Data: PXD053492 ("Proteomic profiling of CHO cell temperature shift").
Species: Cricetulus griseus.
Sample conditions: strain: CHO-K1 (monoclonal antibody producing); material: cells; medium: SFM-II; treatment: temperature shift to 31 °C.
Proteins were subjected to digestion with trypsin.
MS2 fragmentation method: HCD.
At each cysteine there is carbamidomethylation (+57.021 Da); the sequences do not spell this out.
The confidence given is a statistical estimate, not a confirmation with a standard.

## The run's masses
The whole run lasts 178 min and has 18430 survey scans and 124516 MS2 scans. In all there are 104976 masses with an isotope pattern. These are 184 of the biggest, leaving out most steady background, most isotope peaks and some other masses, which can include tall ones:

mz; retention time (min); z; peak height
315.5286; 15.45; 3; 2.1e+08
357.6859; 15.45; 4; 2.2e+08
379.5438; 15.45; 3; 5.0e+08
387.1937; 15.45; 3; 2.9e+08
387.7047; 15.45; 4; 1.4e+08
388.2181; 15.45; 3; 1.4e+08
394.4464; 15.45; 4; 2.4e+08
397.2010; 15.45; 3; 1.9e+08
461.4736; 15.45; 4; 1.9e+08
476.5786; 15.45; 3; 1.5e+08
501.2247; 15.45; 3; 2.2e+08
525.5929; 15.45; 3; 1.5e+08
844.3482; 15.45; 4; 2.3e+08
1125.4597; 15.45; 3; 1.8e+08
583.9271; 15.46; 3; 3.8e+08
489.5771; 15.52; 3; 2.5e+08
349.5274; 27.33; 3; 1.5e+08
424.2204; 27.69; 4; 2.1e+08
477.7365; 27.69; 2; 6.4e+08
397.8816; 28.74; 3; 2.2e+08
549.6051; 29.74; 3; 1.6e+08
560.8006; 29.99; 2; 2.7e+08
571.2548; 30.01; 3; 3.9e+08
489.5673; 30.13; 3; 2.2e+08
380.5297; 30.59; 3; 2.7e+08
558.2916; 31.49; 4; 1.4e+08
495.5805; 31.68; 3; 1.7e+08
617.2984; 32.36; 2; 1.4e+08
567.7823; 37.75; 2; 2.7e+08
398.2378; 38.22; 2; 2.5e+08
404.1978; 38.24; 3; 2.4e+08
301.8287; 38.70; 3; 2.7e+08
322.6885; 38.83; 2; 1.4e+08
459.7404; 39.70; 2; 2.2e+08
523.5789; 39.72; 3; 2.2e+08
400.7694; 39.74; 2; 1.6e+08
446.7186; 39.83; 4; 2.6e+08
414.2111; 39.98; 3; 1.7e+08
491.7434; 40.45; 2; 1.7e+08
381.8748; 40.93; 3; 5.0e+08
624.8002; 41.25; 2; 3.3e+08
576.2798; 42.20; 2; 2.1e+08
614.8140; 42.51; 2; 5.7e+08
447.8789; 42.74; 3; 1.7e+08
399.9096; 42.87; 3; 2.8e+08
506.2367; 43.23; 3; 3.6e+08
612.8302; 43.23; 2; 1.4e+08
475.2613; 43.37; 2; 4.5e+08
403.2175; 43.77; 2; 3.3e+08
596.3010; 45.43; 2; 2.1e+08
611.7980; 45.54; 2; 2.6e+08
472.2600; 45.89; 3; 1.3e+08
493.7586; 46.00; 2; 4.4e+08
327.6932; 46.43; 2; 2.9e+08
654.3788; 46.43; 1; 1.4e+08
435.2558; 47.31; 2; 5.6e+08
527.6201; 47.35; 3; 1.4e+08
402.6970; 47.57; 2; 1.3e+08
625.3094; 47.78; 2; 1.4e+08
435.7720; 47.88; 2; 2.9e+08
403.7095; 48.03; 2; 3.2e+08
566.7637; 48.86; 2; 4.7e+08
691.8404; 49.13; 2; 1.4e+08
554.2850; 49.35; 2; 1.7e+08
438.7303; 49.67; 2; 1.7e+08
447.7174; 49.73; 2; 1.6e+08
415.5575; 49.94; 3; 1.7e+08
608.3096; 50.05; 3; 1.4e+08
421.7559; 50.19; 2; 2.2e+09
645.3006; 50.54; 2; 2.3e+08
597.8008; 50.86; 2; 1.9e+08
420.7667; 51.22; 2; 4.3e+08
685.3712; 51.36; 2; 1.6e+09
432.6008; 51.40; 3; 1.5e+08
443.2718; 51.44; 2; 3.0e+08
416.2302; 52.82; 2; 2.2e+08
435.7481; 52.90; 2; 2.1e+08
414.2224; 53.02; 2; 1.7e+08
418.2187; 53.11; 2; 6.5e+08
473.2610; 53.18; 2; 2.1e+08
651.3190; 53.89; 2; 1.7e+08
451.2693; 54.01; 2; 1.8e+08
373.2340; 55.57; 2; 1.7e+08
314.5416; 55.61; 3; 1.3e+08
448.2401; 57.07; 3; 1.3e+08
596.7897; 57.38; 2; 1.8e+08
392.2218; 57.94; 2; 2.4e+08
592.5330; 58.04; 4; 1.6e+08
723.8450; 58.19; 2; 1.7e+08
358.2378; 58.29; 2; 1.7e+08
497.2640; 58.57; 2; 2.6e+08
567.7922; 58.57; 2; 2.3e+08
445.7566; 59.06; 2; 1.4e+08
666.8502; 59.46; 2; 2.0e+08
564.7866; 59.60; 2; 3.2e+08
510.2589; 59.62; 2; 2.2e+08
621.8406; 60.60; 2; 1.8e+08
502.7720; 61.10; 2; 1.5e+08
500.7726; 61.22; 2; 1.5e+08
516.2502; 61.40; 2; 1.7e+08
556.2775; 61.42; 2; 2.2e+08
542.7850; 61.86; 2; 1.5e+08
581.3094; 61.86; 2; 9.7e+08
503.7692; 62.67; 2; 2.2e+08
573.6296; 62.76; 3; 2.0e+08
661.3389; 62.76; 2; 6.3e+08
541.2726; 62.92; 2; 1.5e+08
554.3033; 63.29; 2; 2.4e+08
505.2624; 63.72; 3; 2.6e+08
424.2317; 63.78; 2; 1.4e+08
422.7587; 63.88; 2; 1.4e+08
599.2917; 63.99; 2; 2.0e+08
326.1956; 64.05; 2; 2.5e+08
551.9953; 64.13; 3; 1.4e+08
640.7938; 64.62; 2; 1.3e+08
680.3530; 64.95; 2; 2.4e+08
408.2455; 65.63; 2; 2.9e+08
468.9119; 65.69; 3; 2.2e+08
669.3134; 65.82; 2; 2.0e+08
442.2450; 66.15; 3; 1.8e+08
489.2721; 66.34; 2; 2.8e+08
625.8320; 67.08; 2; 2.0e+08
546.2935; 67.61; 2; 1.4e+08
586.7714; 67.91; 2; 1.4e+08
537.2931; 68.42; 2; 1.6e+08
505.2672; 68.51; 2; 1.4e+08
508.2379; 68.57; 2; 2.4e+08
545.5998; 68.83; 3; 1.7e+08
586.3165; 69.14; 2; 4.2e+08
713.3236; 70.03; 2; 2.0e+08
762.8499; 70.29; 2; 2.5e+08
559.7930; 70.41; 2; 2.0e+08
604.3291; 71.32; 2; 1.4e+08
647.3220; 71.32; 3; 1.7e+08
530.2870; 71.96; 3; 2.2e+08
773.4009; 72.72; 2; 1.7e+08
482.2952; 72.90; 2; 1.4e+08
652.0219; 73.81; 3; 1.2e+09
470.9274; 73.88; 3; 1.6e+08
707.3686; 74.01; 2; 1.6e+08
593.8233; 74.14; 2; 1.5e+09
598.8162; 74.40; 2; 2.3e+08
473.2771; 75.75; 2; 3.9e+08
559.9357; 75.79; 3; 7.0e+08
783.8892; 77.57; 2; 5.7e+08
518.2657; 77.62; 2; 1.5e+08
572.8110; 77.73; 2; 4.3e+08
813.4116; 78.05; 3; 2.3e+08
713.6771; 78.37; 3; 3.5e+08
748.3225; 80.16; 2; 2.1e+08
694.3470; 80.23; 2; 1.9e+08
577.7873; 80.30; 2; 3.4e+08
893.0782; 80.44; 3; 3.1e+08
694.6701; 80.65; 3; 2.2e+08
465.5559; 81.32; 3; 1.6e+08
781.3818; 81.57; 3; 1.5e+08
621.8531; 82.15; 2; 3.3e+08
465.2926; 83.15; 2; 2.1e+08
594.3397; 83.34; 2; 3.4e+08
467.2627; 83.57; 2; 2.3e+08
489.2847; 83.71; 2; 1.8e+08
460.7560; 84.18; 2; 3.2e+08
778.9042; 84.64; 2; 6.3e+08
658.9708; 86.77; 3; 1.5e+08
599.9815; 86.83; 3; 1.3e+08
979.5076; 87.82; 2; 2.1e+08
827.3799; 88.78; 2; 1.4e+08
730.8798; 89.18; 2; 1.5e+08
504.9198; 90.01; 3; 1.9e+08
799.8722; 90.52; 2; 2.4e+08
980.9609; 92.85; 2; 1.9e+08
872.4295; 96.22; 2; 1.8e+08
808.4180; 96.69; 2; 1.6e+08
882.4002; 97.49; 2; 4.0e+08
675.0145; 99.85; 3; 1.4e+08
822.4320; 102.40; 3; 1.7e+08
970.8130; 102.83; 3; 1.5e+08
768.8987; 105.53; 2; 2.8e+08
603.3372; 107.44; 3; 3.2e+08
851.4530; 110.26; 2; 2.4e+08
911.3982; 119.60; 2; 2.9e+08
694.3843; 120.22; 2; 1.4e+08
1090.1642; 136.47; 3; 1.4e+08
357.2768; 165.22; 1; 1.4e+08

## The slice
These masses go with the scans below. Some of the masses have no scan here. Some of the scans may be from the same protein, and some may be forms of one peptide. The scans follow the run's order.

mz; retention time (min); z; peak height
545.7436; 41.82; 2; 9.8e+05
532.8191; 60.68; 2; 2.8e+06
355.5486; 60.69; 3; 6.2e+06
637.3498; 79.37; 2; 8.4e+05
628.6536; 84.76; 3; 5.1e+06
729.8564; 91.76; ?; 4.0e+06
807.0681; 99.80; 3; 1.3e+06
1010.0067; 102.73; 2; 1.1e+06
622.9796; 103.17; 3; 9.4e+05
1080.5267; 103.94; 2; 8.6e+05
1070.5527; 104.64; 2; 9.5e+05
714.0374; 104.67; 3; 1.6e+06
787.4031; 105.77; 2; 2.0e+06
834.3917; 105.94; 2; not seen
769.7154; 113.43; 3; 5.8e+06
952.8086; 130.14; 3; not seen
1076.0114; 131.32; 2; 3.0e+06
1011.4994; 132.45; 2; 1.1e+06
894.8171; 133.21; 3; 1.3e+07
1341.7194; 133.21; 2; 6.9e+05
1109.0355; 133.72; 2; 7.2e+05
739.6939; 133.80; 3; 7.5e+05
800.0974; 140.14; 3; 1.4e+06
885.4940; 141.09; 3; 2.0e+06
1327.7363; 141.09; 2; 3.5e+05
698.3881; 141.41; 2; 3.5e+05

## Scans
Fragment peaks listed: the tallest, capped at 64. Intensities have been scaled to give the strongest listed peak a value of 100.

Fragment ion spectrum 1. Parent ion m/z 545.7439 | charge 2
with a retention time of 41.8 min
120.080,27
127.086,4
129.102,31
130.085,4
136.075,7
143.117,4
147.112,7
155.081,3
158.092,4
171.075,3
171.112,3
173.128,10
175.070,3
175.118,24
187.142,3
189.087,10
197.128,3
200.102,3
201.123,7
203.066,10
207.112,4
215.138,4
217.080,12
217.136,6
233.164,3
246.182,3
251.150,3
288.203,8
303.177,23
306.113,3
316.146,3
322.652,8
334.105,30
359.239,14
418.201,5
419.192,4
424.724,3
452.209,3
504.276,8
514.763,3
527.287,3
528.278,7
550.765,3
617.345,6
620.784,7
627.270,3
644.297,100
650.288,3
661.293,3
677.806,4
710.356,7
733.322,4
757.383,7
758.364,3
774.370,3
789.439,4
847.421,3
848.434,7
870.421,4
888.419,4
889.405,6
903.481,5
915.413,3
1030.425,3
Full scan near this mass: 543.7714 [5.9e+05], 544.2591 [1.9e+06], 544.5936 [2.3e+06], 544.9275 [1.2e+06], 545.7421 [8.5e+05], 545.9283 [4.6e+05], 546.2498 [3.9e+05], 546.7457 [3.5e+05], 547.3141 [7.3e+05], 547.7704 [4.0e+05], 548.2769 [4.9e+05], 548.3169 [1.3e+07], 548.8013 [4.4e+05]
Ion assignments:
- y1 +R, 175.118
- y2 +Q, 303.177
- y3 +D, 418.201
- y5 +PE, 644.297
- y5^2, 322.652
- y6 +I, 757.383
- y7 +M, 888.419
- b2 +SD, 203.066
- b3 +M, 334.105
- y1-17, 158.092
- y5-17, 627.270
- a2, 175.070
- a3, 306.113
Potential peptides:
  SDMIPEDQR, 99%
Protein: Plectin (LOC113834516, A0A8C2MMF7)

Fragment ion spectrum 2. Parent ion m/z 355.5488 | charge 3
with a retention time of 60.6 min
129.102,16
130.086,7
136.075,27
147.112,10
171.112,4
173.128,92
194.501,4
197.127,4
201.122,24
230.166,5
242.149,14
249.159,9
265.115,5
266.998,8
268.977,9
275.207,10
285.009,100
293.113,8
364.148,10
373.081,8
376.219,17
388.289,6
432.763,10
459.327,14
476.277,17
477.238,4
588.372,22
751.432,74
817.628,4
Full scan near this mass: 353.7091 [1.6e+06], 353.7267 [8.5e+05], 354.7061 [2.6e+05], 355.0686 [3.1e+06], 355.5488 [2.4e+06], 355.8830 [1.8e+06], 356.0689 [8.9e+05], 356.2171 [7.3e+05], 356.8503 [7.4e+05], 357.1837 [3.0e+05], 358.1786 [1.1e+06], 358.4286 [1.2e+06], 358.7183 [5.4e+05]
Ion assignments:
- y1 +K, 147.112
- y2 +K, 275.207
- y3 +L, 388.289
- y4 +A, 459.327
- y4^2, 230.166
- y5 +E, 588.372
- y6 +Y, 751.432
- y6^2, 376.219
- y7^2 +I, 432.763
- y8^2 +S, 476.277
- b2 +LS, 201.122
- y1-18, 129.102
- y1-17, 130.086
- a2, 173.128
- internal-YE-28, 265.115
- internal-YE, 293.113
- internal-YEA, 364.148
- imm. Y, 136.075
Potential peptides:
  LSIYEALKK, 99%
Protein: Plectin (LOC113834516, A0A8C2MMF7)

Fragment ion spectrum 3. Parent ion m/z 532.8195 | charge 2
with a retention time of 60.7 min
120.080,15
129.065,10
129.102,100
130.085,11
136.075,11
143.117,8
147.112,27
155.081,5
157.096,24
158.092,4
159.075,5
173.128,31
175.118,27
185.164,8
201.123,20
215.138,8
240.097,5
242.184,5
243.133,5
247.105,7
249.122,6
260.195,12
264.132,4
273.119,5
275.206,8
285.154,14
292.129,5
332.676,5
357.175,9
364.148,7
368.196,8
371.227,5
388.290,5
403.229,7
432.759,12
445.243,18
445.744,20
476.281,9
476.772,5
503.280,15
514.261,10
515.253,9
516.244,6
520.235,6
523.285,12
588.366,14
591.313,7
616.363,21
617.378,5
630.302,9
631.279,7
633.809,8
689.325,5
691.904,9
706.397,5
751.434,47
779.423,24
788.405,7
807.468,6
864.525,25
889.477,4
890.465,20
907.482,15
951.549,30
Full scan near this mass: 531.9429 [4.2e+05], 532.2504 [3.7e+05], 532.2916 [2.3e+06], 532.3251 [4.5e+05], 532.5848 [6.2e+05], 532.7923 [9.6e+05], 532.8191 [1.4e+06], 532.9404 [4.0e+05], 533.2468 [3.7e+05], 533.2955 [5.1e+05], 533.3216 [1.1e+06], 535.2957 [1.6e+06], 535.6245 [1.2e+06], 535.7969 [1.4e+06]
The same neutral mass as scan 2, in a different charge state and at about the same time. The peaks in common include that scan's b2, y1, y2, y3, y5, y6, y7^2 and y8^2.
Ion assignments:
- y1 +K, 147.112
- y2 +K, 275.206
- y3 +L, 388.290
- y5 +EA, 588.366
- y6 +Y, 751.434
- y7 +I, 864.525
- y7^2, 432.759
- y8 +S, 951.549
- y8^2, 476.281
- b2 +LS, 201.123
- y1-18, 129.102
- y1-17, 130.085
- a2, 173.128
- internal-YEA, 364.148
- imm. Y, 136.075
Potential peptides:
  LSIYEALKK, 99%
Protein: Plectin (LOC113834516, A0A8C2MMF7)
Further peaks fit a co-eluting peptide: GVQYLNEIK (2+, m/z 532.29): b2 157.096, y2 260.195, b3 285.154, y4 503.280, y5 616.363, y6 779.423, y7 907.482

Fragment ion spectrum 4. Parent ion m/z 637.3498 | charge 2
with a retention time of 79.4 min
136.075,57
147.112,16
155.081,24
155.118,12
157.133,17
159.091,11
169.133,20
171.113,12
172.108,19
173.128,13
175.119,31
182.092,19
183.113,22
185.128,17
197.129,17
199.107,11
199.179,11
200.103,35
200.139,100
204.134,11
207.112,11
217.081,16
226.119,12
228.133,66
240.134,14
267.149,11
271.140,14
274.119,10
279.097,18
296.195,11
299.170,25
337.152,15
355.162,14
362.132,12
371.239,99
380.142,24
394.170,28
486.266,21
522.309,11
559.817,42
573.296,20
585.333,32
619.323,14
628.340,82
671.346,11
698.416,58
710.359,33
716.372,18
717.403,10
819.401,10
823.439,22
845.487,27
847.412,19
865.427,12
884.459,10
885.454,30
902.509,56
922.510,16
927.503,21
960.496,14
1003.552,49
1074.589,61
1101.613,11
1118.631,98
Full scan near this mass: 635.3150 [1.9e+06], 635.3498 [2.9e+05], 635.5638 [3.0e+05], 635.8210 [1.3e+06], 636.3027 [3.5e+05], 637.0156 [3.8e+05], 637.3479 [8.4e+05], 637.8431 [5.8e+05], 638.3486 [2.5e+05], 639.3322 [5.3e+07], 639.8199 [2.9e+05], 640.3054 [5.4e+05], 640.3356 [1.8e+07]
Ion assignments:
- y1 +R, 175.119
- y3 +PV, 371.239
- y4 +D, 486.266
- y5 +V, 585.333
- y6 +L, 698.416
- y7 +F, 845.487
- y8 +G, 902.509
- y9 +T, 1003.552
- y10 +A, 1074.589
- b2 +QA, 200.103
- b3 +A, 271.140
- b2-18, 182.092
- b4-17, 355.162
- b7-18, 671.346
- b9-18, 885.454
- a2, 172.108
- prec-18^2, 628.340
Potential peptides:
  QAATGFLVDPVR, 99%
Protein: Plectin (LOC113834516, A0A8C2MMF7)

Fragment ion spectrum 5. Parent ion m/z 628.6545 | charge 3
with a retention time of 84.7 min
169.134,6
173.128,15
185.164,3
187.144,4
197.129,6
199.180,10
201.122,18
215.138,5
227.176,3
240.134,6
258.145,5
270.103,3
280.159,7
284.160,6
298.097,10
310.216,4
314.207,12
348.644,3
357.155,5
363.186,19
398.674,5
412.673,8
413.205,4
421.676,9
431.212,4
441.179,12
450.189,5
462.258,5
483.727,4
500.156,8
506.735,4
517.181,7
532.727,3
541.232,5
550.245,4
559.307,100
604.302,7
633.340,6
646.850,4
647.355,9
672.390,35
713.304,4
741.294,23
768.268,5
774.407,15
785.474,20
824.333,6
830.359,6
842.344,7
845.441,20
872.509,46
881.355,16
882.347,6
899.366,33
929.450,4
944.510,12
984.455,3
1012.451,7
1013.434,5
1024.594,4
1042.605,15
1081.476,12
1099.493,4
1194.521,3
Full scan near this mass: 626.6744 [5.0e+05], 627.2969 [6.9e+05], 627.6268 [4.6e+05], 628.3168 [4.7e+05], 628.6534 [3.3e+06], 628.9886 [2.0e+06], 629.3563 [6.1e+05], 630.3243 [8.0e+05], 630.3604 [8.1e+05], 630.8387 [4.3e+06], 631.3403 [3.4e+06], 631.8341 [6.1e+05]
Ion assignments:
- y3 +SEK, 363.186
- y4 +V, 462.258
- y5 +P, 559.307
- y5^2, 280.159
- y6 +L, 672.390
- y7 +L, 785.474
- y8 +S, 872.509
- y10 +GL, 1042.605
- b2 +CH, 298.097
- b4 +SD, 500.156
- b6 +QL, 741.294
- b7 +T, 842.344
- b7^2, 421.676
- b8 +G, 899.366
- b8^2, 450.189
- b9 +L, 1012.451
- b9^2, 506.735
- b10 +S, 1099.493
- b10^2, 550.245
- y2-18, 258.145
- y10-18, 1024.594
- b7-18, 824.333
- b7-18^2, 412.673
- b8-18, 881.355
- b8-17, 882.347
- b8-18^2, 441.179
- b10-18, 1081.476
- b10-18^2, 541.232
- a2, 270.103
- a6, 713.304
- a9, 984.455
- internal-PV-28, 169.134
- internal-LS-28, 173.128
- internal-LT-28, 187.144
- internal-PV, 197.129
- internal-LL-28, 199.180
- internal-LS, 201.122
- internal-LT, 215.138
- internal-LL, 227.176
- internal-PVS, 284.160
- internal-LSL, 314.207
- internal-PVSE, 413.205
Potential peptides:
  CHSDQLTGLSLLPVSEK, 99%
Protein: Plectin (LOC113834516, A0A8C2MMF7)

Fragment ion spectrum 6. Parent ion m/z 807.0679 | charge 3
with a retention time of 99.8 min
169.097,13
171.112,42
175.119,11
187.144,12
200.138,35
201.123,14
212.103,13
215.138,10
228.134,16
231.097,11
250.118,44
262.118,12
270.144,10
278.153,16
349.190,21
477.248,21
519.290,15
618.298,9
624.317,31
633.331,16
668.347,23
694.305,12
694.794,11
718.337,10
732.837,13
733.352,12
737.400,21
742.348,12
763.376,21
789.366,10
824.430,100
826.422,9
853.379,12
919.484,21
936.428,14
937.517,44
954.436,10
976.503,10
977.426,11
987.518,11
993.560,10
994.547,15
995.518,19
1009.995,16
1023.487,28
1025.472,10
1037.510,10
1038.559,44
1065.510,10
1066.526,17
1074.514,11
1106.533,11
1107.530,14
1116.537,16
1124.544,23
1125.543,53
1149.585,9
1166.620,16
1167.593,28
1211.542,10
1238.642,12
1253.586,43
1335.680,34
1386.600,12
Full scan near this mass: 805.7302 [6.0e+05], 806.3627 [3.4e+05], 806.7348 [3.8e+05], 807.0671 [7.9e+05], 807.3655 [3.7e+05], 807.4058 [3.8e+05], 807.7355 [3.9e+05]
Ion assignments:
- y2 +MK, 278.153
- y3 +A, 349.190
- y4 +Q, 477.248
- y5 +F, 624.317
- y6 +L, 737.400
- y7 +S, 824.430
- y8 +I, 937.517
- y9 +T, 1038.559
- y10 +Q, 1166.620
- y18^2, 1074.514
- b2 +AV, 171.112
- b7, 763.376
- b9 +PY, 1023.487
- b10 +T, 1124.544
- b11 +E, 1253.586
- y10-17, 1149.585
- y17-17^2, 1037.510
- y18-18^2, 1065.510
- y19-17^2, 1116.537
- b10-18, 1106.533
- b13-18^2, 732.837
- internal-TI-28, 187.144
- internal-VT, 201.123
- internal-TI, 215.138
- internal-TE, 231.097
- b10-18 isotope, 1107.530
Potential peptides:
  AVTGYRDPYTEQTISLFQAMK, 99%
Protein: Plectin (LOC113834516, A0A8C2MMF7)

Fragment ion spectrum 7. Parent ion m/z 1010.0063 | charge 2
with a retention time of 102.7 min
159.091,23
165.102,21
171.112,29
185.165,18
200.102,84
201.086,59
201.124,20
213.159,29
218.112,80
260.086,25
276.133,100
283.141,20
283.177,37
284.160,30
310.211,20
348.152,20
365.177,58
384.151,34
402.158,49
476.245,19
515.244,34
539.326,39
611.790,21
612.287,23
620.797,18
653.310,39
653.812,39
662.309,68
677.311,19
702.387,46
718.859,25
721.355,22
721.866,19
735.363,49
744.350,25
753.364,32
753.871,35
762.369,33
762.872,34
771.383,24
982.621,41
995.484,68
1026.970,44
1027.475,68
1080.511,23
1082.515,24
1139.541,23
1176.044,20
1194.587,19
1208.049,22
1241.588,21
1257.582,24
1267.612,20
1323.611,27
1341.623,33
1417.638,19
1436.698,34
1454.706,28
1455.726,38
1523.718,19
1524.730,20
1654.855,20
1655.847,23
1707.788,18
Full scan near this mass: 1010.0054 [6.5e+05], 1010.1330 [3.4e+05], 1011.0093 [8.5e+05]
Ion assignments:
- y2 +QA, 218.112
- y3 +F, 365.177
- b2 +AV, 171.112
- b7, 735.363
- b9 +PY, 995.484
- b10 +S, 1082.515
- b11 +G, 1139.541
- b12^2 +T, 620.797
- b13 +T, 1341.623
- b14 +I, 1454.706
- b15^2 +S, 771.383
- b16 +L, 1654.855
- y2-18, 200.102
- y2-17, 201.086
- y3-17, 348.152
- y12-17, 1267.612
- b12-18^2, 611.790
- b12-17^2, 612.287
- b13-18, 1323.611
- b13-18^2, 662.309
- b14-18, 1436.698
- b14-18^2, 718.859
- b15-18, 1523.718
- b15-17, 1524.730
- b15-18^2, 762.369
- b15-17^2, 762.872
- internal-VT, 201.124
- internal-FQ, 276.133
- b16 isotope, 1655.847
Potential peptides:
  AVTGYKDPYSGTTISLFQA, 99%
Protein: Plectin (LOC113834516, A0A8C2MMF7)

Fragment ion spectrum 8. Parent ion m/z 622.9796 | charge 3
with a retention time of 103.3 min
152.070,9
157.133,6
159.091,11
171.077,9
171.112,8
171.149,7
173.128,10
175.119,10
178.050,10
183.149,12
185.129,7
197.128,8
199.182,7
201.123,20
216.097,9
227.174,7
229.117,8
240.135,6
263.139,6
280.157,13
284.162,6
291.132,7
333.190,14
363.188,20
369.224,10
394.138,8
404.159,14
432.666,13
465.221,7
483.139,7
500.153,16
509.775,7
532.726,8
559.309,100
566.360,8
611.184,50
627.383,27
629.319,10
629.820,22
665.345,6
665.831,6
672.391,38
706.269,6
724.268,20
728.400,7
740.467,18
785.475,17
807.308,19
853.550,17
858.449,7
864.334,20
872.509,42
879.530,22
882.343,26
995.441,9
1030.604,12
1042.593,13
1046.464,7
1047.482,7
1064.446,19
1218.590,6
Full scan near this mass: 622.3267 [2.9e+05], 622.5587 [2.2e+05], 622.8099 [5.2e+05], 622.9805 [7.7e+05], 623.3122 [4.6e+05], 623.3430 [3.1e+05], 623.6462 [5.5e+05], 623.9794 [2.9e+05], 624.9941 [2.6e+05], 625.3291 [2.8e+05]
Relative to scan 5, this peptide measures about 17.02 Da lighter. Shared peaks include that scan's b4, y3, y5, y5^2, y6, y7 and y8. Shifted by that mass: that scan's b6 to 724.268, b8 to 882.343.
Ion assignments:
- y3 +SEK, 363.188
- y5 +PV, 559.309
- y5^2, 280.157
- y6 +L, 672.391
- y7 +L, 785.475
- y8 +S, 872.509
- b4, 500.153
- b5 +Q[-17.0265], 611.184
- b6 +L, 724.268
- b8 +TG, 882.343
- b6-18, 706.269
- b7-18, 807.308
- b7-18^2, 404.159
- b8-18, 864.334
- b8-18^2, 432.666
- b10-18, 1064.446
- b10-18^2, 532.726
- internal-GL, 171.112
- internal-LS-28, 173.128
- internal-PV, 197.128
- internal-LL-28, 199.182
- internal-LS, 201.123
- internal-LL, 227.174
- internal-PVS, 284.162
Potential peptides:
  CHSDQ[-17.0265]LTGLSLLPVSEK, 75%
  something unlisted, 25%
Protein: Plectin (LOC113834516, A0A8C2MMF7), if the peptide is right

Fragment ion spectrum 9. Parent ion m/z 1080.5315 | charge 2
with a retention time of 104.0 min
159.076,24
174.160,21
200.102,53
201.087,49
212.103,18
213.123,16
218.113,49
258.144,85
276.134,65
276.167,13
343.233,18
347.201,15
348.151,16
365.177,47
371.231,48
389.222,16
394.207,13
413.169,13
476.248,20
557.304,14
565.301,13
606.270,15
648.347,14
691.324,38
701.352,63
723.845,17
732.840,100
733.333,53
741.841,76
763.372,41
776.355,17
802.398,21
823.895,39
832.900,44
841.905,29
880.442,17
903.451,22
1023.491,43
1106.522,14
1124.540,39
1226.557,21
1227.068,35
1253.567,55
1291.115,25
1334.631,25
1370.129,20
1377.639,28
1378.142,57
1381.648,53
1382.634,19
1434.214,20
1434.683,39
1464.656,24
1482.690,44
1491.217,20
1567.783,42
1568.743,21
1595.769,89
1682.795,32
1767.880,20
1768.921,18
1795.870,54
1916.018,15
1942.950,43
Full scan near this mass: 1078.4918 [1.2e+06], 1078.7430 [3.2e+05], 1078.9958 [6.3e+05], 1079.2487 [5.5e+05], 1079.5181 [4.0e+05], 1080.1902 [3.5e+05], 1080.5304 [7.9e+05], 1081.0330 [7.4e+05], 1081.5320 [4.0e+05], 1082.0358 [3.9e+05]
Compared with scan 6, the neutral mass is about 259.13 Da lighter. Shared peaks include that scan's b7, b9, b10 and b11. Moved by the same mass: that scan's y4 to 218.113 (y2 here), y5 to 365.177 (y3 here), y7 to 565.301 (y5 here).
Ion assignments:
- y2 +QA, 218.113
- y3 +F, 365.177
- y5 +SL, 565.301
- b6, 648.347
- b7 +D, 763.372
- b9 +PY, 1023.491
- b10 +T, 1124.540
- b11 +E, 1253.567
- b12 +Q, 1381.648
- b12^2, 691.324
- b13 +T, 1482.690
- b13^2, 741.841
- b14 +I, 1595.769
- b15 +S, 1682.795
- b15^2, 841.905
- b16 +L, 1795.870
- b17 +F, 1942.950
- y2-18, 200.102
- y2-17, 201.087
- y3-17, 348.151
- b10-18, 1106.522
- b13-18, 1464.656
- b13-18^2, 732.840
- b13-17^2, 733.333
- b15-18^2, 832.900
- a14, 1567.783
- a16, 1767.880
- internal-TG, 159.076
- internal-VTG, 258.144
- internal-FQ, 276.134
- internal-SLFQ, 476.248
Potential peptides:
  AVTGYRDPYTEQTISLFQA, 99%
Protein: Plectin (LOC113834516, A0A8C2MMF7)

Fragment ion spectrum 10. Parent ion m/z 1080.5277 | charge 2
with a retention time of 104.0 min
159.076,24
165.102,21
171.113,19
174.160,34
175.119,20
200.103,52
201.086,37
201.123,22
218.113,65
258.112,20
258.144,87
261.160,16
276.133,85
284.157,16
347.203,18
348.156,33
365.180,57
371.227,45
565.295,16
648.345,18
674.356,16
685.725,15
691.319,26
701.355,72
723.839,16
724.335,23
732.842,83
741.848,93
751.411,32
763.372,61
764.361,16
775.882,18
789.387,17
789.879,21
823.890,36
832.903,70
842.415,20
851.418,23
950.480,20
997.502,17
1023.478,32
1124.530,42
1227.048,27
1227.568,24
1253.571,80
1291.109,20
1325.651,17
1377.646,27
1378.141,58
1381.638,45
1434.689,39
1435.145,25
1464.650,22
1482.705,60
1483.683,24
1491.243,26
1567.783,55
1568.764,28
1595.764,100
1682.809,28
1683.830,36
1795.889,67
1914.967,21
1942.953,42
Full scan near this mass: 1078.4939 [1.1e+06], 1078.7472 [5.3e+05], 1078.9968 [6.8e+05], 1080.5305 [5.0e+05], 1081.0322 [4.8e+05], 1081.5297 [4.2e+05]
Same precursor as scan 9 and at about the same time. Recurring here: scan 9's b13^2, b14, b15, b16, b17, y2, y3 and y5.
Ion assignments:
- y2 +QA, 218.113
- y3 +F, 365.180
- y5 +SL, 565.295
- b2 +AV, 171.113
- b6, 648.345
- b7 +D, 763.372
- b9 +PY, 1023.478
- b10 +T, 1124.530
- b11 +E, 1253.571
- b12 +Q, 1381.638
- b12^2, 691.319
- b13 +T, 1482.705
- b13^2, 741.848
- b14 +I, 1595.764
- b15 +S, 1682.809
- b16 +L, 1795.889
- b17 +F, 1942.953
- y2-18, 200.103
- y2-17, 201.086
- y3-17, 348.156
- b8-18, 842.415
- b13-18, 1464.650
- b13-18^2, 732.842
- b14-18^2, 789.387
- b14-17^2, 789.879
- b15-18^2, 832.903
- a17, 1914.967
- internal-TG, 159.076
- internal-VT, 201.123
- internal-VTG, 258.144
- internal-LF, 261.160
- internal-FQ, 276.133
Potential peptides:
  AVTGYRDPYTEQTISLFQA, 99%
Protein: Plectin (LOC113834516, A0A8C2MMF7)

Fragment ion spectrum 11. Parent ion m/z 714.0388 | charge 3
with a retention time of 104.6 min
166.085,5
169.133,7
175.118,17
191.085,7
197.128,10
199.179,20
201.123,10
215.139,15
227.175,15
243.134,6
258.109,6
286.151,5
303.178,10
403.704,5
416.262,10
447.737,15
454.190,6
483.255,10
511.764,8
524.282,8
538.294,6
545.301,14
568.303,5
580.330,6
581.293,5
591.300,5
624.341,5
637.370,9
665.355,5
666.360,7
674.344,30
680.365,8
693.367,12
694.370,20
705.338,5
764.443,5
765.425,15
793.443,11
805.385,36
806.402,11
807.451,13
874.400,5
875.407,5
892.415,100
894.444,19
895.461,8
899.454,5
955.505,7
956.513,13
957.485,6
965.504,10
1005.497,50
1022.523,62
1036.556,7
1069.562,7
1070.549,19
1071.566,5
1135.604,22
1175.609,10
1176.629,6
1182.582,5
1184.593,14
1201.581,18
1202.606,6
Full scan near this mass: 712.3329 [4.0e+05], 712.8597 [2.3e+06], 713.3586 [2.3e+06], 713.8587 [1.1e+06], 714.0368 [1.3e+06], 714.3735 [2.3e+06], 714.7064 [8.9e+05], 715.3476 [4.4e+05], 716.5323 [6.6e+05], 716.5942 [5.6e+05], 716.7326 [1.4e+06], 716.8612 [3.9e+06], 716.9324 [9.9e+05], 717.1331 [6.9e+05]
Ion assignments:
- y1 +R, 175.118
- y2 +Q, 303.178
- y3 +L, 416.262
- y4 +E, 545.301
- y5 +E, 674.344
- y6 +M, 805.385
- y7 +S, 892.415
- y8 +L, 1005.497
- y10 +GI, 1175.609
- b2 +VP, 197.128
- b5 +AQQ, 524.282
- b6 +L, 637.370
- b7 +Q, 765.425
- b9 +EA, 965.504
- b10 +G, 1022.523
- b11 +I, 1135.604
- y2-17, 286.151
- y7-18, 874.400
- a2, 169.133
- prec^2, 1070.549
- internal-IL-28, 199.179
- internal-LS, 201.123
- internal-EL-28, 215.139
- internal-IL, 227.175
- internal-EL, 243.134
- internal-QE, 258.109
- internal-PAQQL, 538.294
- internal-PAQQLQ, 666.360
Potential peptides:
  VPAQQLQEAGILSMEELQR, 99%
Protein: Plectin (LOC113834516, A0A8C2MMF7)

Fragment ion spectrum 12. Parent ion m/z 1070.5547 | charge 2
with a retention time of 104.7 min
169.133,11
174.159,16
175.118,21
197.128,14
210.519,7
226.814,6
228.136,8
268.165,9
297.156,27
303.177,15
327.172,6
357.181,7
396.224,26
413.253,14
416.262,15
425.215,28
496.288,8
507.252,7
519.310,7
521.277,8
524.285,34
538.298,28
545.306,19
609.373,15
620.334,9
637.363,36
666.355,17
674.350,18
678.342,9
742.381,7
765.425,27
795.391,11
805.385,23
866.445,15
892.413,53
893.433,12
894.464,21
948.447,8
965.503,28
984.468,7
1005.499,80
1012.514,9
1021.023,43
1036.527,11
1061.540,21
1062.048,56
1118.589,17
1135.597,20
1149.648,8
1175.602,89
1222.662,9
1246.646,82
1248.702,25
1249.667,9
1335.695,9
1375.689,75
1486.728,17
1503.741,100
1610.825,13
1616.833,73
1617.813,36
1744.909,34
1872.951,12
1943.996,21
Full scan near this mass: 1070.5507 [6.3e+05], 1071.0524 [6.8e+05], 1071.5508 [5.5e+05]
Same neutral mass as scan 11, in a different charge state and at about the same time. Shared peaks include that scan's y2, y3, y4, y5, y6, y7, y8 and y10.
Ion assignments:
- y1 +R, 175.118
- y2 +Q, 303.177
- y3 +L, 416.262
- y4 +E, 545.306
- y5 +E, 674.350
- y6 +M, 805.385
- y7 +S, 892.413
- y8 +L, 1005.499
- y9 +I, 1118.589
- y10 +G, 1175.602
- y11 +A, 1246.646
- y12 +E, 1375.689
- y13 +Q, 1503.741
- y14 +L, 1616.833
- y15 +Q, 1744.909
- y16 +Q, 1872.951
- y17 +A, 1943.996
- y18^2 +P, 1021.023
- b2 +VP, 197.128
- b3 +A, 268.165
- b4 +Q, 396.224
- b5 +Q, 524.285
- b6 +L, 637.363
- b7 +Q, 765.425
- b8 +E, 894.464
- b9 +A, 965.503
- b11 +GI, 1135.597
- b12 +L, 1248.702
- y13-17, 1486.728
- y18-17^2, 1012.514
- b5-17, 507.252
- b6-17, 620.334
- a2, 169.133
- a5, 496.288
- a6, 609.373
- prec-18^2, 1061.540
- prec-17^2, 1062.048
- internal-PAQ, 297.156
- internal-PAQQ, 425.215
- internal-PAQQL, 538.298
- internal-PAQQLQ, 666.355
Potential peptides:
  VPAQQLQEAGILSMEELQR, 99%
Protein: Plectin (LOC113834516, A0A8C2MMF7)

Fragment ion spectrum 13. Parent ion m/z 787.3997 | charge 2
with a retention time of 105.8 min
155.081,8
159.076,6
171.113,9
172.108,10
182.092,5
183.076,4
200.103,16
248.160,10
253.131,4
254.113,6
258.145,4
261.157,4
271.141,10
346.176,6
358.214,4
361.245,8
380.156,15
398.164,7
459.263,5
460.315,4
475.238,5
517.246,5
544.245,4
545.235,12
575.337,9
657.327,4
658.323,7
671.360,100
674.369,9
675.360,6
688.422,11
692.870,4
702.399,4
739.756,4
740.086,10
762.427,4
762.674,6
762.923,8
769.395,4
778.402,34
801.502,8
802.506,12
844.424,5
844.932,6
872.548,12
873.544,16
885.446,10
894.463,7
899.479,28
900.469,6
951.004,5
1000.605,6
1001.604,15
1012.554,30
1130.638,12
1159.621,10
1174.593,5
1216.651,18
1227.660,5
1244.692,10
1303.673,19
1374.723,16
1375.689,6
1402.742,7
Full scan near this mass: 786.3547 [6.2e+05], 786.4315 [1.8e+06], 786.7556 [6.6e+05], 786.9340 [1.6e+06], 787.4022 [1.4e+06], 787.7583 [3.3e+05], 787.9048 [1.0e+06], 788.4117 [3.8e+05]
Ion assignments:
- y3 +WNR, 475.238
- y5 +PV, 671.360
- y7 +LD, 899.479
- y8 +L, 1012.554
- y9 +F, 1159.621
- y10 +G, 1216.651
- y11 +S, 1303.673
- y12 +A, 1374.723
- b2 +QA, 200.103
- b3 +A, 271.141
- b2-18, 182.092
- b2-17, 183.076
- b3-18, 253.131
- b3-17, 254.113
- b5-17, 398.164
- b6-18, 544.245
- b6-17, 545.235
- b7-18, 657.327
- b7-17, 658.323
- b9-18, 885.446
- a2, 172.108
- prec-18^2, 778.402
- internal-AS, 159.076
- internal-FL, 261.157
Potential peptides:
  QAASGFLLDPVWNR, 90%
Protein: Plectin (LOC113834516, A0A8C2MMF7)

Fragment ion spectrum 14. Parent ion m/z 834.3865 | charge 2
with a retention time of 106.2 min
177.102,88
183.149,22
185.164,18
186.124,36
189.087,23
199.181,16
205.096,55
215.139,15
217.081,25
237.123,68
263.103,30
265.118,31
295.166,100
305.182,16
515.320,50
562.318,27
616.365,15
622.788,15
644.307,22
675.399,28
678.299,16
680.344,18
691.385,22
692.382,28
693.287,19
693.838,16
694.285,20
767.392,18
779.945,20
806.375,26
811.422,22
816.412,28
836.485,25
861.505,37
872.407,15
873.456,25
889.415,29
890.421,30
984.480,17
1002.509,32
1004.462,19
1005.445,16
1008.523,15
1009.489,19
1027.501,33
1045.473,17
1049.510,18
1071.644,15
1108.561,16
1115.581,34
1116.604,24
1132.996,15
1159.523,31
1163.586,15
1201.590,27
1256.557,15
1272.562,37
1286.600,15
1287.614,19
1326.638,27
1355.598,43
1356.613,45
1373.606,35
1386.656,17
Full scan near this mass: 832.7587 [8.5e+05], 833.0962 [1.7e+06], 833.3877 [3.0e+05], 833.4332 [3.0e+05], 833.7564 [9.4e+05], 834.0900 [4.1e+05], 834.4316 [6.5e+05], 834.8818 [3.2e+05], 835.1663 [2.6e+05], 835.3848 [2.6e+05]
Ion assignments:
- y2 +YL, 295.166
- y10, 1201.590
- b2 +GF, 205.096
- b6, 678.299
- b11, 1272.562
- b12 +T, 1373.606
- y7-17, 872.407
- b12-18, 1355.598
- b12-17, 1356.613
- a2, 177.102
Potential peptides:
  GFFDPNTHENLTYL, 60%
  something unlisted, 40%
Protein: Plectin (LOC113834516, A0A8C2MMF7), if the peptide is right

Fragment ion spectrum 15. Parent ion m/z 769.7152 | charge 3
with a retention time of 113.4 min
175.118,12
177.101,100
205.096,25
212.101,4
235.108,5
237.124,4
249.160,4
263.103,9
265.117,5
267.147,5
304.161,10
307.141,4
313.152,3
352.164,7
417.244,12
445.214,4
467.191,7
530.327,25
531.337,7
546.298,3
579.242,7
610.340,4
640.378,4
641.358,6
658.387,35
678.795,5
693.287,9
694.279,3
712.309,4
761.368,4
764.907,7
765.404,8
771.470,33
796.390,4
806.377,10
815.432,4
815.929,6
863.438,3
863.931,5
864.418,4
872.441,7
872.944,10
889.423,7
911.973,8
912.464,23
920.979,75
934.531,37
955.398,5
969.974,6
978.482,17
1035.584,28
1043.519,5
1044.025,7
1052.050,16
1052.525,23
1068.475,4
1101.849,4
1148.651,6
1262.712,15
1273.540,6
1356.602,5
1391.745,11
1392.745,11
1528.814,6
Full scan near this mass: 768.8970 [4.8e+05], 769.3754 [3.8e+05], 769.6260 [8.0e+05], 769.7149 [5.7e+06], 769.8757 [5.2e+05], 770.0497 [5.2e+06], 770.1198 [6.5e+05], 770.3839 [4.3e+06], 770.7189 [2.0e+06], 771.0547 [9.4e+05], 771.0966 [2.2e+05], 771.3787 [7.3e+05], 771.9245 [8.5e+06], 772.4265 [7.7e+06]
Ion assignments:
- y1 +R, 175.118
- y2 +E, 304.161
- y3 +L, 417.244
- y4 +L, 530.327
- y5 +Q, 658.387
- y6 +L, 771.470
- y7 +Y, 934.531
- y8 +T, 1035.584
- y9 +L, 1148.651
- y10 +N, 1262.712
- y11 +E, 1391.745
- y12 +H, 1528.814
- y12^2, 764.907
- y13^2 +T, 815.432
- y14^2 +N, 872.441
- y15^2 +P, 920.979
- y16^2 +D, 978.482
- b2 +GF, 205.096
- b3 +F, 352.164
- b4 +D, 467.191
- y5-18, 640.378
- y5-17, 641.358
- y14-18^2, 863.438
- y14-17^2, 863.931
- y15-18^2, 911.973
- y15-17^2, 912.464
- y16-17^2, 969.974
- y17-17^2, 1043.519
- b12-17^2, 678.795
- a2, 177.101
- internal-PN, 212.101
- internal-FD-28, 235.108
- internal-TY-28, 237.124
- internal-FD, 263.103
- internal-TY, 265.117
- internal-PNT, 313.152
- y12^2 isotope, 765.404
- y13^2 isotope, 815.929
- y14^2 isotope, 872.944
- y17-17^2 isotope, 1044.025
- y11 isotope, 1392.745
Potential peptides:
  GFFDPNTHENLTYLQLLER, 99%
Protein: Plectin (LOC113834516, A0A8C2MMF7)

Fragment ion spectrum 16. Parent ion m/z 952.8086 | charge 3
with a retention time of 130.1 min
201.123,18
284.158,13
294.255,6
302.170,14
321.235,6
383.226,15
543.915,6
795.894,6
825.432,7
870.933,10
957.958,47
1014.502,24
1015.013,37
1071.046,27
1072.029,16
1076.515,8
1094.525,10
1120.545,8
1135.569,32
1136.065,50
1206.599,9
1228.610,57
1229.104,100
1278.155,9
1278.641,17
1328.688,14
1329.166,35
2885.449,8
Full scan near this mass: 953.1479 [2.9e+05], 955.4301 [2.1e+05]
Ion assignments:
- y13^2, 870.933
- y15^2 +SS, 957.958
- y16^2 +I, 1014.502
- y17^2 +L, 1071.046
- y18^2 +E, 1135.569
- y19^2 +W, 1228.610
- y20^2 +V, 1278.155
- y21^2 +T, 1328.688
- b2 +TV, 201.123
- b3 +T, 302.170
- b3-18, 284.158
- b4-18, 383.226
- y16^2 isotope, 1015.013
- y18^2 isotope, 1136.065
- y19^2 isotope, 1229.104
Potential peptides:
  TVTVWELISSEYFTEEQRQELLR, 90%
Protein: Plectin (LOC113834516, A0A8C2MMF7)

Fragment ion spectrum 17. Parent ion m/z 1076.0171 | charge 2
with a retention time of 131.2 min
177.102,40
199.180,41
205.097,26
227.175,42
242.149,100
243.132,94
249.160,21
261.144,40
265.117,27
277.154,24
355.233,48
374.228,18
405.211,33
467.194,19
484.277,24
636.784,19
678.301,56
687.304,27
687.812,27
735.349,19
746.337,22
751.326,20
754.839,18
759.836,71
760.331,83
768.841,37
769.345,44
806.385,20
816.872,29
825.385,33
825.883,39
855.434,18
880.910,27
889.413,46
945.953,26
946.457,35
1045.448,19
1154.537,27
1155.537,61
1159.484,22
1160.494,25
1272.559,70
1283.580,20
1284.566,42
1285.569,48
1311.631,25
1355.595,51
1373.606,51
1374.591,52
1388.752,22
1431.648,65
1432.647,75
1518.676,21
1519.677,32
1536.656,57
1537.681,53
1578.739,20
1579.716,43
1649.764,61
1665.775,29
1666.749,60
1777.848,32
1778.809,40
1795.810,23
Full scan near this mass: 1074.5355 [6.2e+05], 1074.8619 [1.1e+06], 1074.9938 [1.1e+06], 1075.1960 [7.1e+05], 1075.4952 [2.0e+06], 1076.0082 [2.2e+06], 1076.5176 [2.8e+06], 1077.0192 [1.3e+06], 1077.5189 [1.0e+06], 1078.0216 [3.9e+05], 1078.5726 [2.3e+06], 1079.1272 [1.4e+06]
Against scan 15, this peptide measures about 156.10 Da lighter. Recurring here: that scan's b2 and b4. Moved by the same mass: that scan's y3 to 261.144 (y2 here), y4 to 374.228 (y3 here).
Ion assignments:
- y2 +LE, 261.144
- y3 +L, 374.228
- b2 +GF, 205.097
- b4 +FD, 467.194
- b6 +PN, 678.301
- b9 +THE, 1045.448
- b10 +N, 1159.484
- b11 +L, 1272.559
- b11^2, 636.784
- b12 +T, 1373.606
- b12^2, 687.304
- b13 +Y, 1536.656
- b13^2, 768.841
- b14 +L, 1649.764
- b14^2, 825.385
- b15 +Q, 1777.848
- b15^2, 889.413
- b16^2 +L, 945.953
- y2-18, 243.132
- y4-18, 484.277
- b12-18, 1355.595
- b13-18, 1518.676
- b13-17, 1519.677
- b13-18^2, 759.836
- b13-17^2, 760.331
- b14-17^2, 816.872
- b15-17^2, 880.910
- a2, 177.102
- internal-LL-28, 199.180
- internal-LL, 227.175
- internal-LQ, 242.149
- internal-YL-28, 249.160
- internal-TY, 265.117
- internal-YL, 277.154
- internal-LQL, 355.233
- internal-YLQ, 405.211
- b12^2 isotope, 687.812
- b13^2 isotope, 769.345
- b14^2 isotope, 825.883
- b16^2 isotope, 946.457
- b10 isotope, 1160.494
Potential peptides:
  GFFDPNTHENLTYLQLLE, 99%
Protein: Plectin (LOC113834516, A0A8C2MMF7)

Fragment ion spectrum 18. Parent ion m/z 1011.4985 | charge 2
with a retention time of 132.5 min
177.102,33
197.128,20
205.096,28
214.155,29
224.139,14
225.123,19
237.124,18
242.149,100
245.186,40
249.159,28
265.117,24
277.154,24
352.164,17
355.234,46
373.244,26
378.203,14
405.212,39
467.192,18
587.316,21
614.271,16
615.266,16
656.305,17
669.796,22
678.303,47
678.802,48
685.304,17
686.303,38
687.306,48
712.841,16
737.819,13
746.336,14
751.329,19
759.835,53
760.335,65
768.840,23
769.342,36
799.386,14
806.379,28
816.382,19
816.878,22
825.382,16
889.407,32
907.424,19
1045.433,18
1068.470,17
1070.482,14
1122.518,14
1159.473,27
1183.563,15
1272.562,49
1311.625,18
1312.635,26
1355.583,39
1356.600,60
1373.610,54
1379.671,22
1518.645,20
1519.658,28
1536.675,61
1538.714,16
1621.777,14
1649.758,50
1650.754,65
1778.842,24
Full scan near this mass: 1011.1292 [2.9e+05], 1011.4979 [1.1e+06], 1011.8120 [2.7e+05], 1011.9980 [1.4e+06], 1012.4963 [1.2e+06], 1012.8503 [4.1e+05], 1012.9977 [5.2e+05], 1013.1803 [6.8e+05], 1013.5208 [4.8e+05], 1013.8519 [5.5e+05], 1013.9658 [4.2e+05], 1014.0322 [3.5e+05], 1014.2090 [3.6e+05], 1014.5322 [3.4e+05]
Relative to scan 17, this peptide measures about 129.04 Da lighter. Recurring here: that scan's b11, b12, b12^2, b13, b13^2, b14, b14^2 and b15^2. Moved by the same mass: that scan's y3 to 245.186 (y2 here).
Ion assignments:
- y2 +LL, 245.186
- y3 +Q, 373.244
- b2 +GF, 205.096
- b3 +F, 352.164
- b4 +D, 467.192
- b9, 1045.433
- b10 +N, 1159.473
- b11 +L, 1272.562
- b12 +T, 1373.610
- b12^2, 687.306
- b13 +Y, 1536.675
- b13^2, 768.840
- b14 +L, 1649.758
- b14^2, 825.382
- b15^2 +Q, 889.407
- y3-18, 355.234
- b12-18, 1355.583
- b12-18^2, 678.303
- b12-17^2, 678.802
- b13-18, 1518.645
- b13-17, 1519.658
- b13-18^2, 759.835
- b13-17^2, 760.335
- b14-18^2, 816.382
- b14-17^2, 816.878
- a2, 177.102
- internal-LQ-28, 214.155
- internal-TY-28, 237.124
- internal-LQ, 242.149
- internal-YL-28, 249.159
- internal-TY, 265.117
- internal-YL, 277.154
- internal-LTY, 378.203
- internal-YLQ, 405.212
- b13^2 isotope, 769.342
- b14 isotope, 1650.754
Potential peptides:
  GFFDPNTHENLTYLQLL, 99%
Protein: Plectin (LOC113834516, A0A8C2MMF7)

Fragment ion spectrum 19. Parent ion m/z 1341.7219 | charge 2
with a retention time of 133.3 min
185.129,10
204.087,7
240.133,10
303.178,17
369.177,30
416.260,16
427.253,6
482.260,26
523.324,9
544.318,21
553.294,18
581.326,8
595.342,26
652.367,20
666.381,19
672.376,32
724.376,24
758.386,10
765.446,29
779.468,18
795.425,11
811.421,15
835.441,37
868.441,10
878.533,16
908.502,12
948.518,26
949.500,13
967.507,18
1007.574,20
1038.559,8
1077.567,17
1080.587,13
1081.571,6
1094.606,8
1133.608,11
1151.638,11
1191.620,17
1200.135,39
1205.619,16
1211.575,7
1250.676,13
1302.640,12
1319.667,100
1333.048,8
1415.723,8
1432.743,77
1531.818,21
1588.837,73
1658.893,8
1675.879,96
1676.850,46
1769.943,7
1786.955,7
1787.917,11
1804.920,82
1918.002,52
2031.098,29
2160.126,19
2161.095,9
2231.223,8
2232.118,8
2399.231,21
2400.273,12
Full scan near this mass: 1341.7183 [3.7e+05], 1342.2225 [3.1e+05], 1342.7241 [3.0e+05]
Ion assignments:
- y2 +QR, 303.178
- y3 +L, 416.260
- y4 +Q, 544.318
- y5 +Q, 672.376
- y6 +Y, 835.441
- y7 +L, 948.518
- y8 +E, 1077.567
- y9 +Q, 1205.619
- y10 +N, 1319.667
- y11 +I, 1432.743
- y12 +V, 1531.818
- y13 +G, 1588.837
- y14 +S, 1675.879
- y15 +E, 1804.920
- y16 +L, 1918.002
- y17 +L, 2031.098
- y18 +E, 2160.126
- y21 +PAA, 2399.231
- y21^2, 1200.135
- b2 +AL, 185.129
- b6, 523.324
- b7 +E, 652.367
- b8 +L, 765.446
- b9 +L, 878.533
- b10 +E, 1007.574
- b11 +S, 1094.606
- b12 +G, 1151.638
- b13 +V, 1250.676
- y10-17, 1302.640
- y11-17, 1415.723
- y15-17, 1787.917
- y21-17^2, 1191.620
- b12-18, 1133.608
- internal-PAA, 240.133
- internal-PAAE, 369.177
- internal-AELL, 427.253
- internal-PAAEL, 482.260
- internal-PAAELL, 595.342
Potential peptides:
  ALVPAAELLESGVINQELYQQLQR, 99%
Protein: Plectin (LOC113834516, A0A8C2MMF7)

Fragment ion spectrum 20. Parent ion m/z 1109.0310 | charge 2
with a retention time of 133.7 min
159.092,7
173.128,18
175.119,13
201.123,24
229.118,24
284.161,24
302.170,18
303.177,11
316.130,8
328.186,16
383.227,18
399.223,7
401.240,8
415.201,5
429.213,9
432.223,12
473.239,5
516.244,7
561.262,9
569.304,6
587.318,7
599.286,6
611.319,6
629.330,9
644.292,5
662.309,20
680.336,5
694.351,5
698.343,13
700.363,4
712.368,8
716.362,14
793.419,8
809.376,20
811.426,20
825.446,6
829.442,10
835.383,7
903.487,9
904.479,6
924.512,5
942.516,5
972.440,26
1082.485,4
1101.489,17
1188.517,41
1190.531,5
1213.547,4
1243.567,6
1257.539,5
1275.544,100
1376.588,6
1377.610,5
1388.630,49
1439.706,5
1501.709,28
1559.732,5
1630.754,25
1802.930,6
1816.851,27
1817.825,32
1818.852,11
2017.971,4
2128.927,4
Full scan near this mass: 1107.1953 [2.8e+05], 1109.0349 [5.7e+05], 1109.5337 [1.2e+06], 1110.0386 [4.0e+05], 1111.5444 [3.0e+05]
Ion assignments:
- y1 +R, 175.119
- y2 +Q, 303.177
- y3 +E, 432.223
- y4 +E, 561.262
- y5 +T, 662.309
- y6 +F, 809.376
- y7 +Y, 972.440
- y8 +E, 1101.489
- y9 +S, 1188.517
- y10 +S, 1275.544
- y11 +I, 1388.630
- y12 +L, 1501.709
- y13 +E, 1630.754
- y14 +W, 1816.851
- b2 +TV, 201.123
- b3 +T, 302.170
- b4 +V, 401.240
- b5 +W, 587.318
- b6 +E, 716.362
- b7 +L, 829.442
- b8 +I, 942.516
- y5-18, 644.292
- y10-18, 1257.539
- b3-18, 284.161
- b4-18, 383.227
- b5-18, 569.304
- b6-18, 698.343
- b7-18, 811.426
- b8-18, 924.512
- a2, 173.128
- internal-WE, 316.130
- internal-WEL, 429.213
- internal-TVWE, 516.244
- imm. W, 159.092
Potential peptides:
  TVTVWELISSEYFTEEQR, 99%
Protein: Plectin (LOC113834516, A0A8C2MMF7)

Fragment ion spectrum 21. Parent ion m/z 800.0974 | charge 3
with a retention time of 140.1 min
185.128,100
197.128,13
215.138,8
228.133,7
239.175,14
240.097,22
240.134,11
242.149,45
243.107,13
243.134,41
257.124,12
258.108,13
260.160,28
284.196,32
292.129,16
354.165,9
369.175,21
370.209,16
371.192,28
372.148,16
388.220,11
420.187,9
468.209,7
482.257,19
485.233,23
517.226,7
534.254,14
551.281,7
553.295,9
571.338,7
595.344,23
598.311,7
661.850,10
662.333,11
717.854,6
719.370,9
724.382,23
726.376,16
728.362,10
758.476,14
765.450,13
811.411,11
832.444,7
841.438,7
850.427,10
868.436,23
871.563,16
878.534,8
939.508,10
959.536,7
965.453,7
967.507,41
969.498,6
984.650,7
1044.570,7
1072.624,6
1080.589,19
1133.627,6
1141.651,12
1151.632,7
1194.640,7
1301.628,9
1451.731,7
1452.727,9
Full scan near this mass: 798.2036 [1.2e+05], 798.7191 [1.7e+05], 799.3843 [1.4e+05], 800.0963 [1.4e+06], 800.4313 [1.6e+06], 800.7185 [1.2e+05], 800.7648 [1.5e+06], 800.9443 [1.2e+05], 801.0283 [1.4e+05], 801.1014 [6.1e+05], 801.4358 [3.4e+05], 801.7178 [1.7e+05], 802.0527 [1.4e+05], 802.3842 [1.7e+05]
Against scan 19, this peptide measures about 284.16 Da lighter. Recurring here: that scan's b2, b8, b9 and b12. Moved by the same mass: scan 19's y4 to 260.160 (y2 here), y5 to 388.220 (y3 here), y6 to 551.281 (y4 here).
Ion assignments:
- y2 +QL, 260.160
- y3 +Q, 388.220
- y4 +Y, 551.281
- b2 +AL, 185.128
- b3 +V, 284.196
- b8, 765.450
- b9 +L, 878.534
- b12 +ESG, 1151.632
- y2-18, 242.149
- y2-17, 243.134
- y3-18, 370.209
- y3-17, 371.192
- y4-17, 534.254
- b12-18, 1133.627
- internal-PAA, 240.134
- internal-PAAE, 369.175
- internal-YQQ, 420.187
- internal-PAAEL, 482.257
- internal-INQE, 485.233
- internal-PAAELL, 595.344
Potential peptides:
  ALVPAAELLESGVINQELYQQL, 90%
Protein: Plectin (LOC113834516, A0A8C2MMF7)

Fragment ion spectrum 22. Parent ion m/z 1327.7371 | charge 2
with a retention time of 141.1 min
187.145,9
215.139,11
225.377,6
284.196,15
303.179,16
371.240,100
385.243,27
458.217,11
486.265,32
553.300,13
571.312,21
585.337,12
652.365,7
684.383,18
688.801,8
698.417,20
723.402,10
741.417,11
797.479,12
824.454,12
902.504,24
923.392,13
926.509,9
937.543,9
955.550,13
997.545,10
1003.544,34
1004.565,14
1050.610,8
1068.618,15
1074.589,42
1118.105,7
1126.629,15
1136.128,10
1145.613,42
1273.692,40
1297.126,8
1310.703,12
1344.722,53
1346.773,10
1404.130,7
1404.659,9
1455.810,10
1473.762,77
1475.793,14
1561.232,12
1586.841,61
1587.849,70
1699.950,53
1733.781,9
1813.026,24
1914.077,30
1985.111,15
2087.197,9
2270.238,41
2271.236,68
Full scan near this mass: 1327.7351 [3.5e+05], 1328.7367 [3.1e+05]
Against scan 4, the neutral mass is about 1380.77 Da heavier. The peaks in common include that scan's y3, y4, y5, y6, y8, y9 and y10.
Ion assignments:
- y3 +PVR, 371.240
- y4 +D, 486.265
- y5 +V, 585.337
- y6 +L, 698.417
- y8 +GF, 902.504
- y9 +T, 1003.544
- y10 +A, 1074.589
- y11 +A, 1145.613
- y12 +Q, 1273.692
- y13 +A, 1344.722
- y14 +E, 1473.762
- y15 +L, 1586.841
- y16 +L, 1699.950
- y17 +L, 1813.026
- y18 +T, 1914.077
- y19 +A, 1985.111
- y22 +PST, 2270.238
- b3 +GLL, 284.196
- b4 +T, 385.243
- b8, 741.417
- b10 +TL, 955.550
- b11 +L, 1068.618
- y22-18^2, 1126.629
- b7-18, 652.365
- b8-18, 723.402
- b9-18, 824.454
- b10-18, 937.543
- b11-18, 1050.610
- internal-LT-28, 187.145
- internal-LT, 215.139
- y15 isotope, 1587.849
- y22 isotope, 2271.236
Potential peptides:
  GLLTPSTATLLLEAQAATGFLVDPVR, 99%
Protein: Plectin (LOC113834516, A0A8C2MMF7)

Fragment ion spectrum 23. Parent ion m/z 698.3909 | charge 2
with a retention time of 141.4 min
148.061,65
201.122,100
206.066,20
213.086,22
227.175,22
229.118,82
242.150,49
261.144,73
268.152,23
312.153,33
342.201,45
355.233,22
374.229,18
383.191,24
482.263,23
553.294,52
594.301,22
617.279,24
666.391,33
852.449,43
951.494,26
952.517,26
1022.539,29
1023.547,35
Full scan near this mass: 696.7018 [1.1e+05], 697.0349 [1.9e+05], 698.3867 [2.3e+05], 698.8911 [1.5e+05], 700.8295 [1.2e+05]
Ion assignments:
- y1 +E, 148.061
- y2 +L, 261.144
- y3 +L, 374.229
- b2 +DL, 229.118
- b3 +L, 342.201
- b8, 852.449
- b10 +VA, 1022.539
- a2, 201.122
- internal-PD, 213.086
- internal-LL, 227.175
- internal-LQ, 242.150
- internal-PDV, 312.153
- internal-LLQ, 355.233
- internal-PDVA, 383.191
- internal-PDVAV, 482.263
- internal-PDVAVA, 553.294
- b10 isotope, 1023.547
Potential peptides:
  DLLQPDVAVALLE, 99%
Protein: Plectin (LOC113834516, A0A8C2MMF7)

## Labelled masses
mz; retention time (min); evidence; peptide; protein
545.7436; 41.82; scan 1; SDMIPEDQR; Plectin (A0A8C2MMF7)
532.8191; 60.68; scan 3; LSIYEALKK; Plectin (A0A8C2MMF7)
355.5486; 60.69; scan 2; LSIYEALKK; Plectin (A0A8C2MMF7)
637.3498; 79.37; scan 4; QAATGFLVDPVR; Plectin (A0A8C2MMF7)
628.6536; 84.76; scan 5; CHSDQLTGLSLLPVSEK; Plectin (A0A8C2MMF7)
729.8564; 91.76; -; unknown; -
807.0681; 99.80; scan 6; AVTGYRDPYTEQTISLFQAMK; Plectin (A0A8C2MMF7)
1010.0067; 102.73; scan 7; AVTGYKDPYSGTTISLFQA; Plectin (A0A8C2MMF7)
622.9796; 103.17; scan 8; CHSDQ[-17.0265]LTGLSLLPVSEK (uncertain); Plectin (A0A8C2MMF7), if the peptide is right
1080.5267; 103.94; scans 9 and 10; AVTGYRDPYTEQTISLFQA; Plectin (A0A8C2MMF7)
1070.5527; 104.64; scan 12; VPAQQLQEAGILSMEELQR; Plectin (A0A8C2MMF7)
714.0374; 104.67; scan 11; VPAQQLQEAGILSMEELQR; Plectin (A0A8C2MMF7)
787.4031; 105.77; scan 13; QAASGFLLDPVWNR; Plectin (A0A8C2MMF7)
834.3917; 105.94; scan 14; GFFDPNTHENLTYL (uncertain); Plectin (A0A8C2MMF7), if the peptide is right
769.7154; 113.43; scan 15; GFFDPNTHENLTYLQLLER; Plectin (A0A8C2MMF7)
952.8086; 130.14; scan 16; TVTVWELISSEYFTEEQRQELLR; Plectin (A0A8C2MMF7)
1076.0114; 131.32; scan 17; GFFDPNTHENLTYLQLLE; Plectin (A0A8C2MMF7)
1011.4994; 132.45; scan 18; GFFDPNTHENLTYLQLL; Plectin (A0A8C2MMF7)
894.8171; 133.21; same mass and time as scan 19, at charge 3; ALVPAAELLESGVINQELYQQLQR; Plectin (A0A8C2MMF7)
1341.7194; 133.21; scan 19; ALVPAAELLESGVINQELYQQLQR; Plectin (A0A8C2MMF7)
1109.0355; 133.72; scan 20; TVTVWELISSEYFTEEQR; Plectin (A0A8C2MMF7)
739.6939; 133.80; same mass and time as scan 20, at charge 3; TVTVWELISSEYFTEEQR; Plectin (A0A8C2MMF7)
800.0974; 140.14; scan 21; ALVPAAELLESGVINQELYQQL; Plectin (A0A8C2MMF7)
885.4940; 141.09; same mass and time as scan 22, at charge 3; GLLTPSTATLLLEAQAATGFLVDPVR; Plectin (A0A8C2MMF7)
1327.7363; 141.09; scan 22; GLLTPSTATLLLEAQAATGFLVDPVR; Plectin (A0A8C2MMF7)
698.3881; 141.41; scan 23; DLLQPDVAVALLE; Plectin (A0A8C2MMF7)

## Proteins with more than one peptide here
- Scans 1, 2, 3, 4, 5, 6, 7, 9, 10, 11, 12, 13, 15, 16, 17, 18, 19, 20, 21, 22 and 23: 18 peptides of Plectin (LOC113834516, A0A8C2MMF7). These scans cover residues 2798-2816, 2878-2891, 2997-3015, 3124-3147, 3183-3204, 3344-3360, 3395-3417, 3523-3548, 3577-3595, 3738-3746 and 3912-3932 of its 4692 residues. Scans 8 and 14 may belong here too.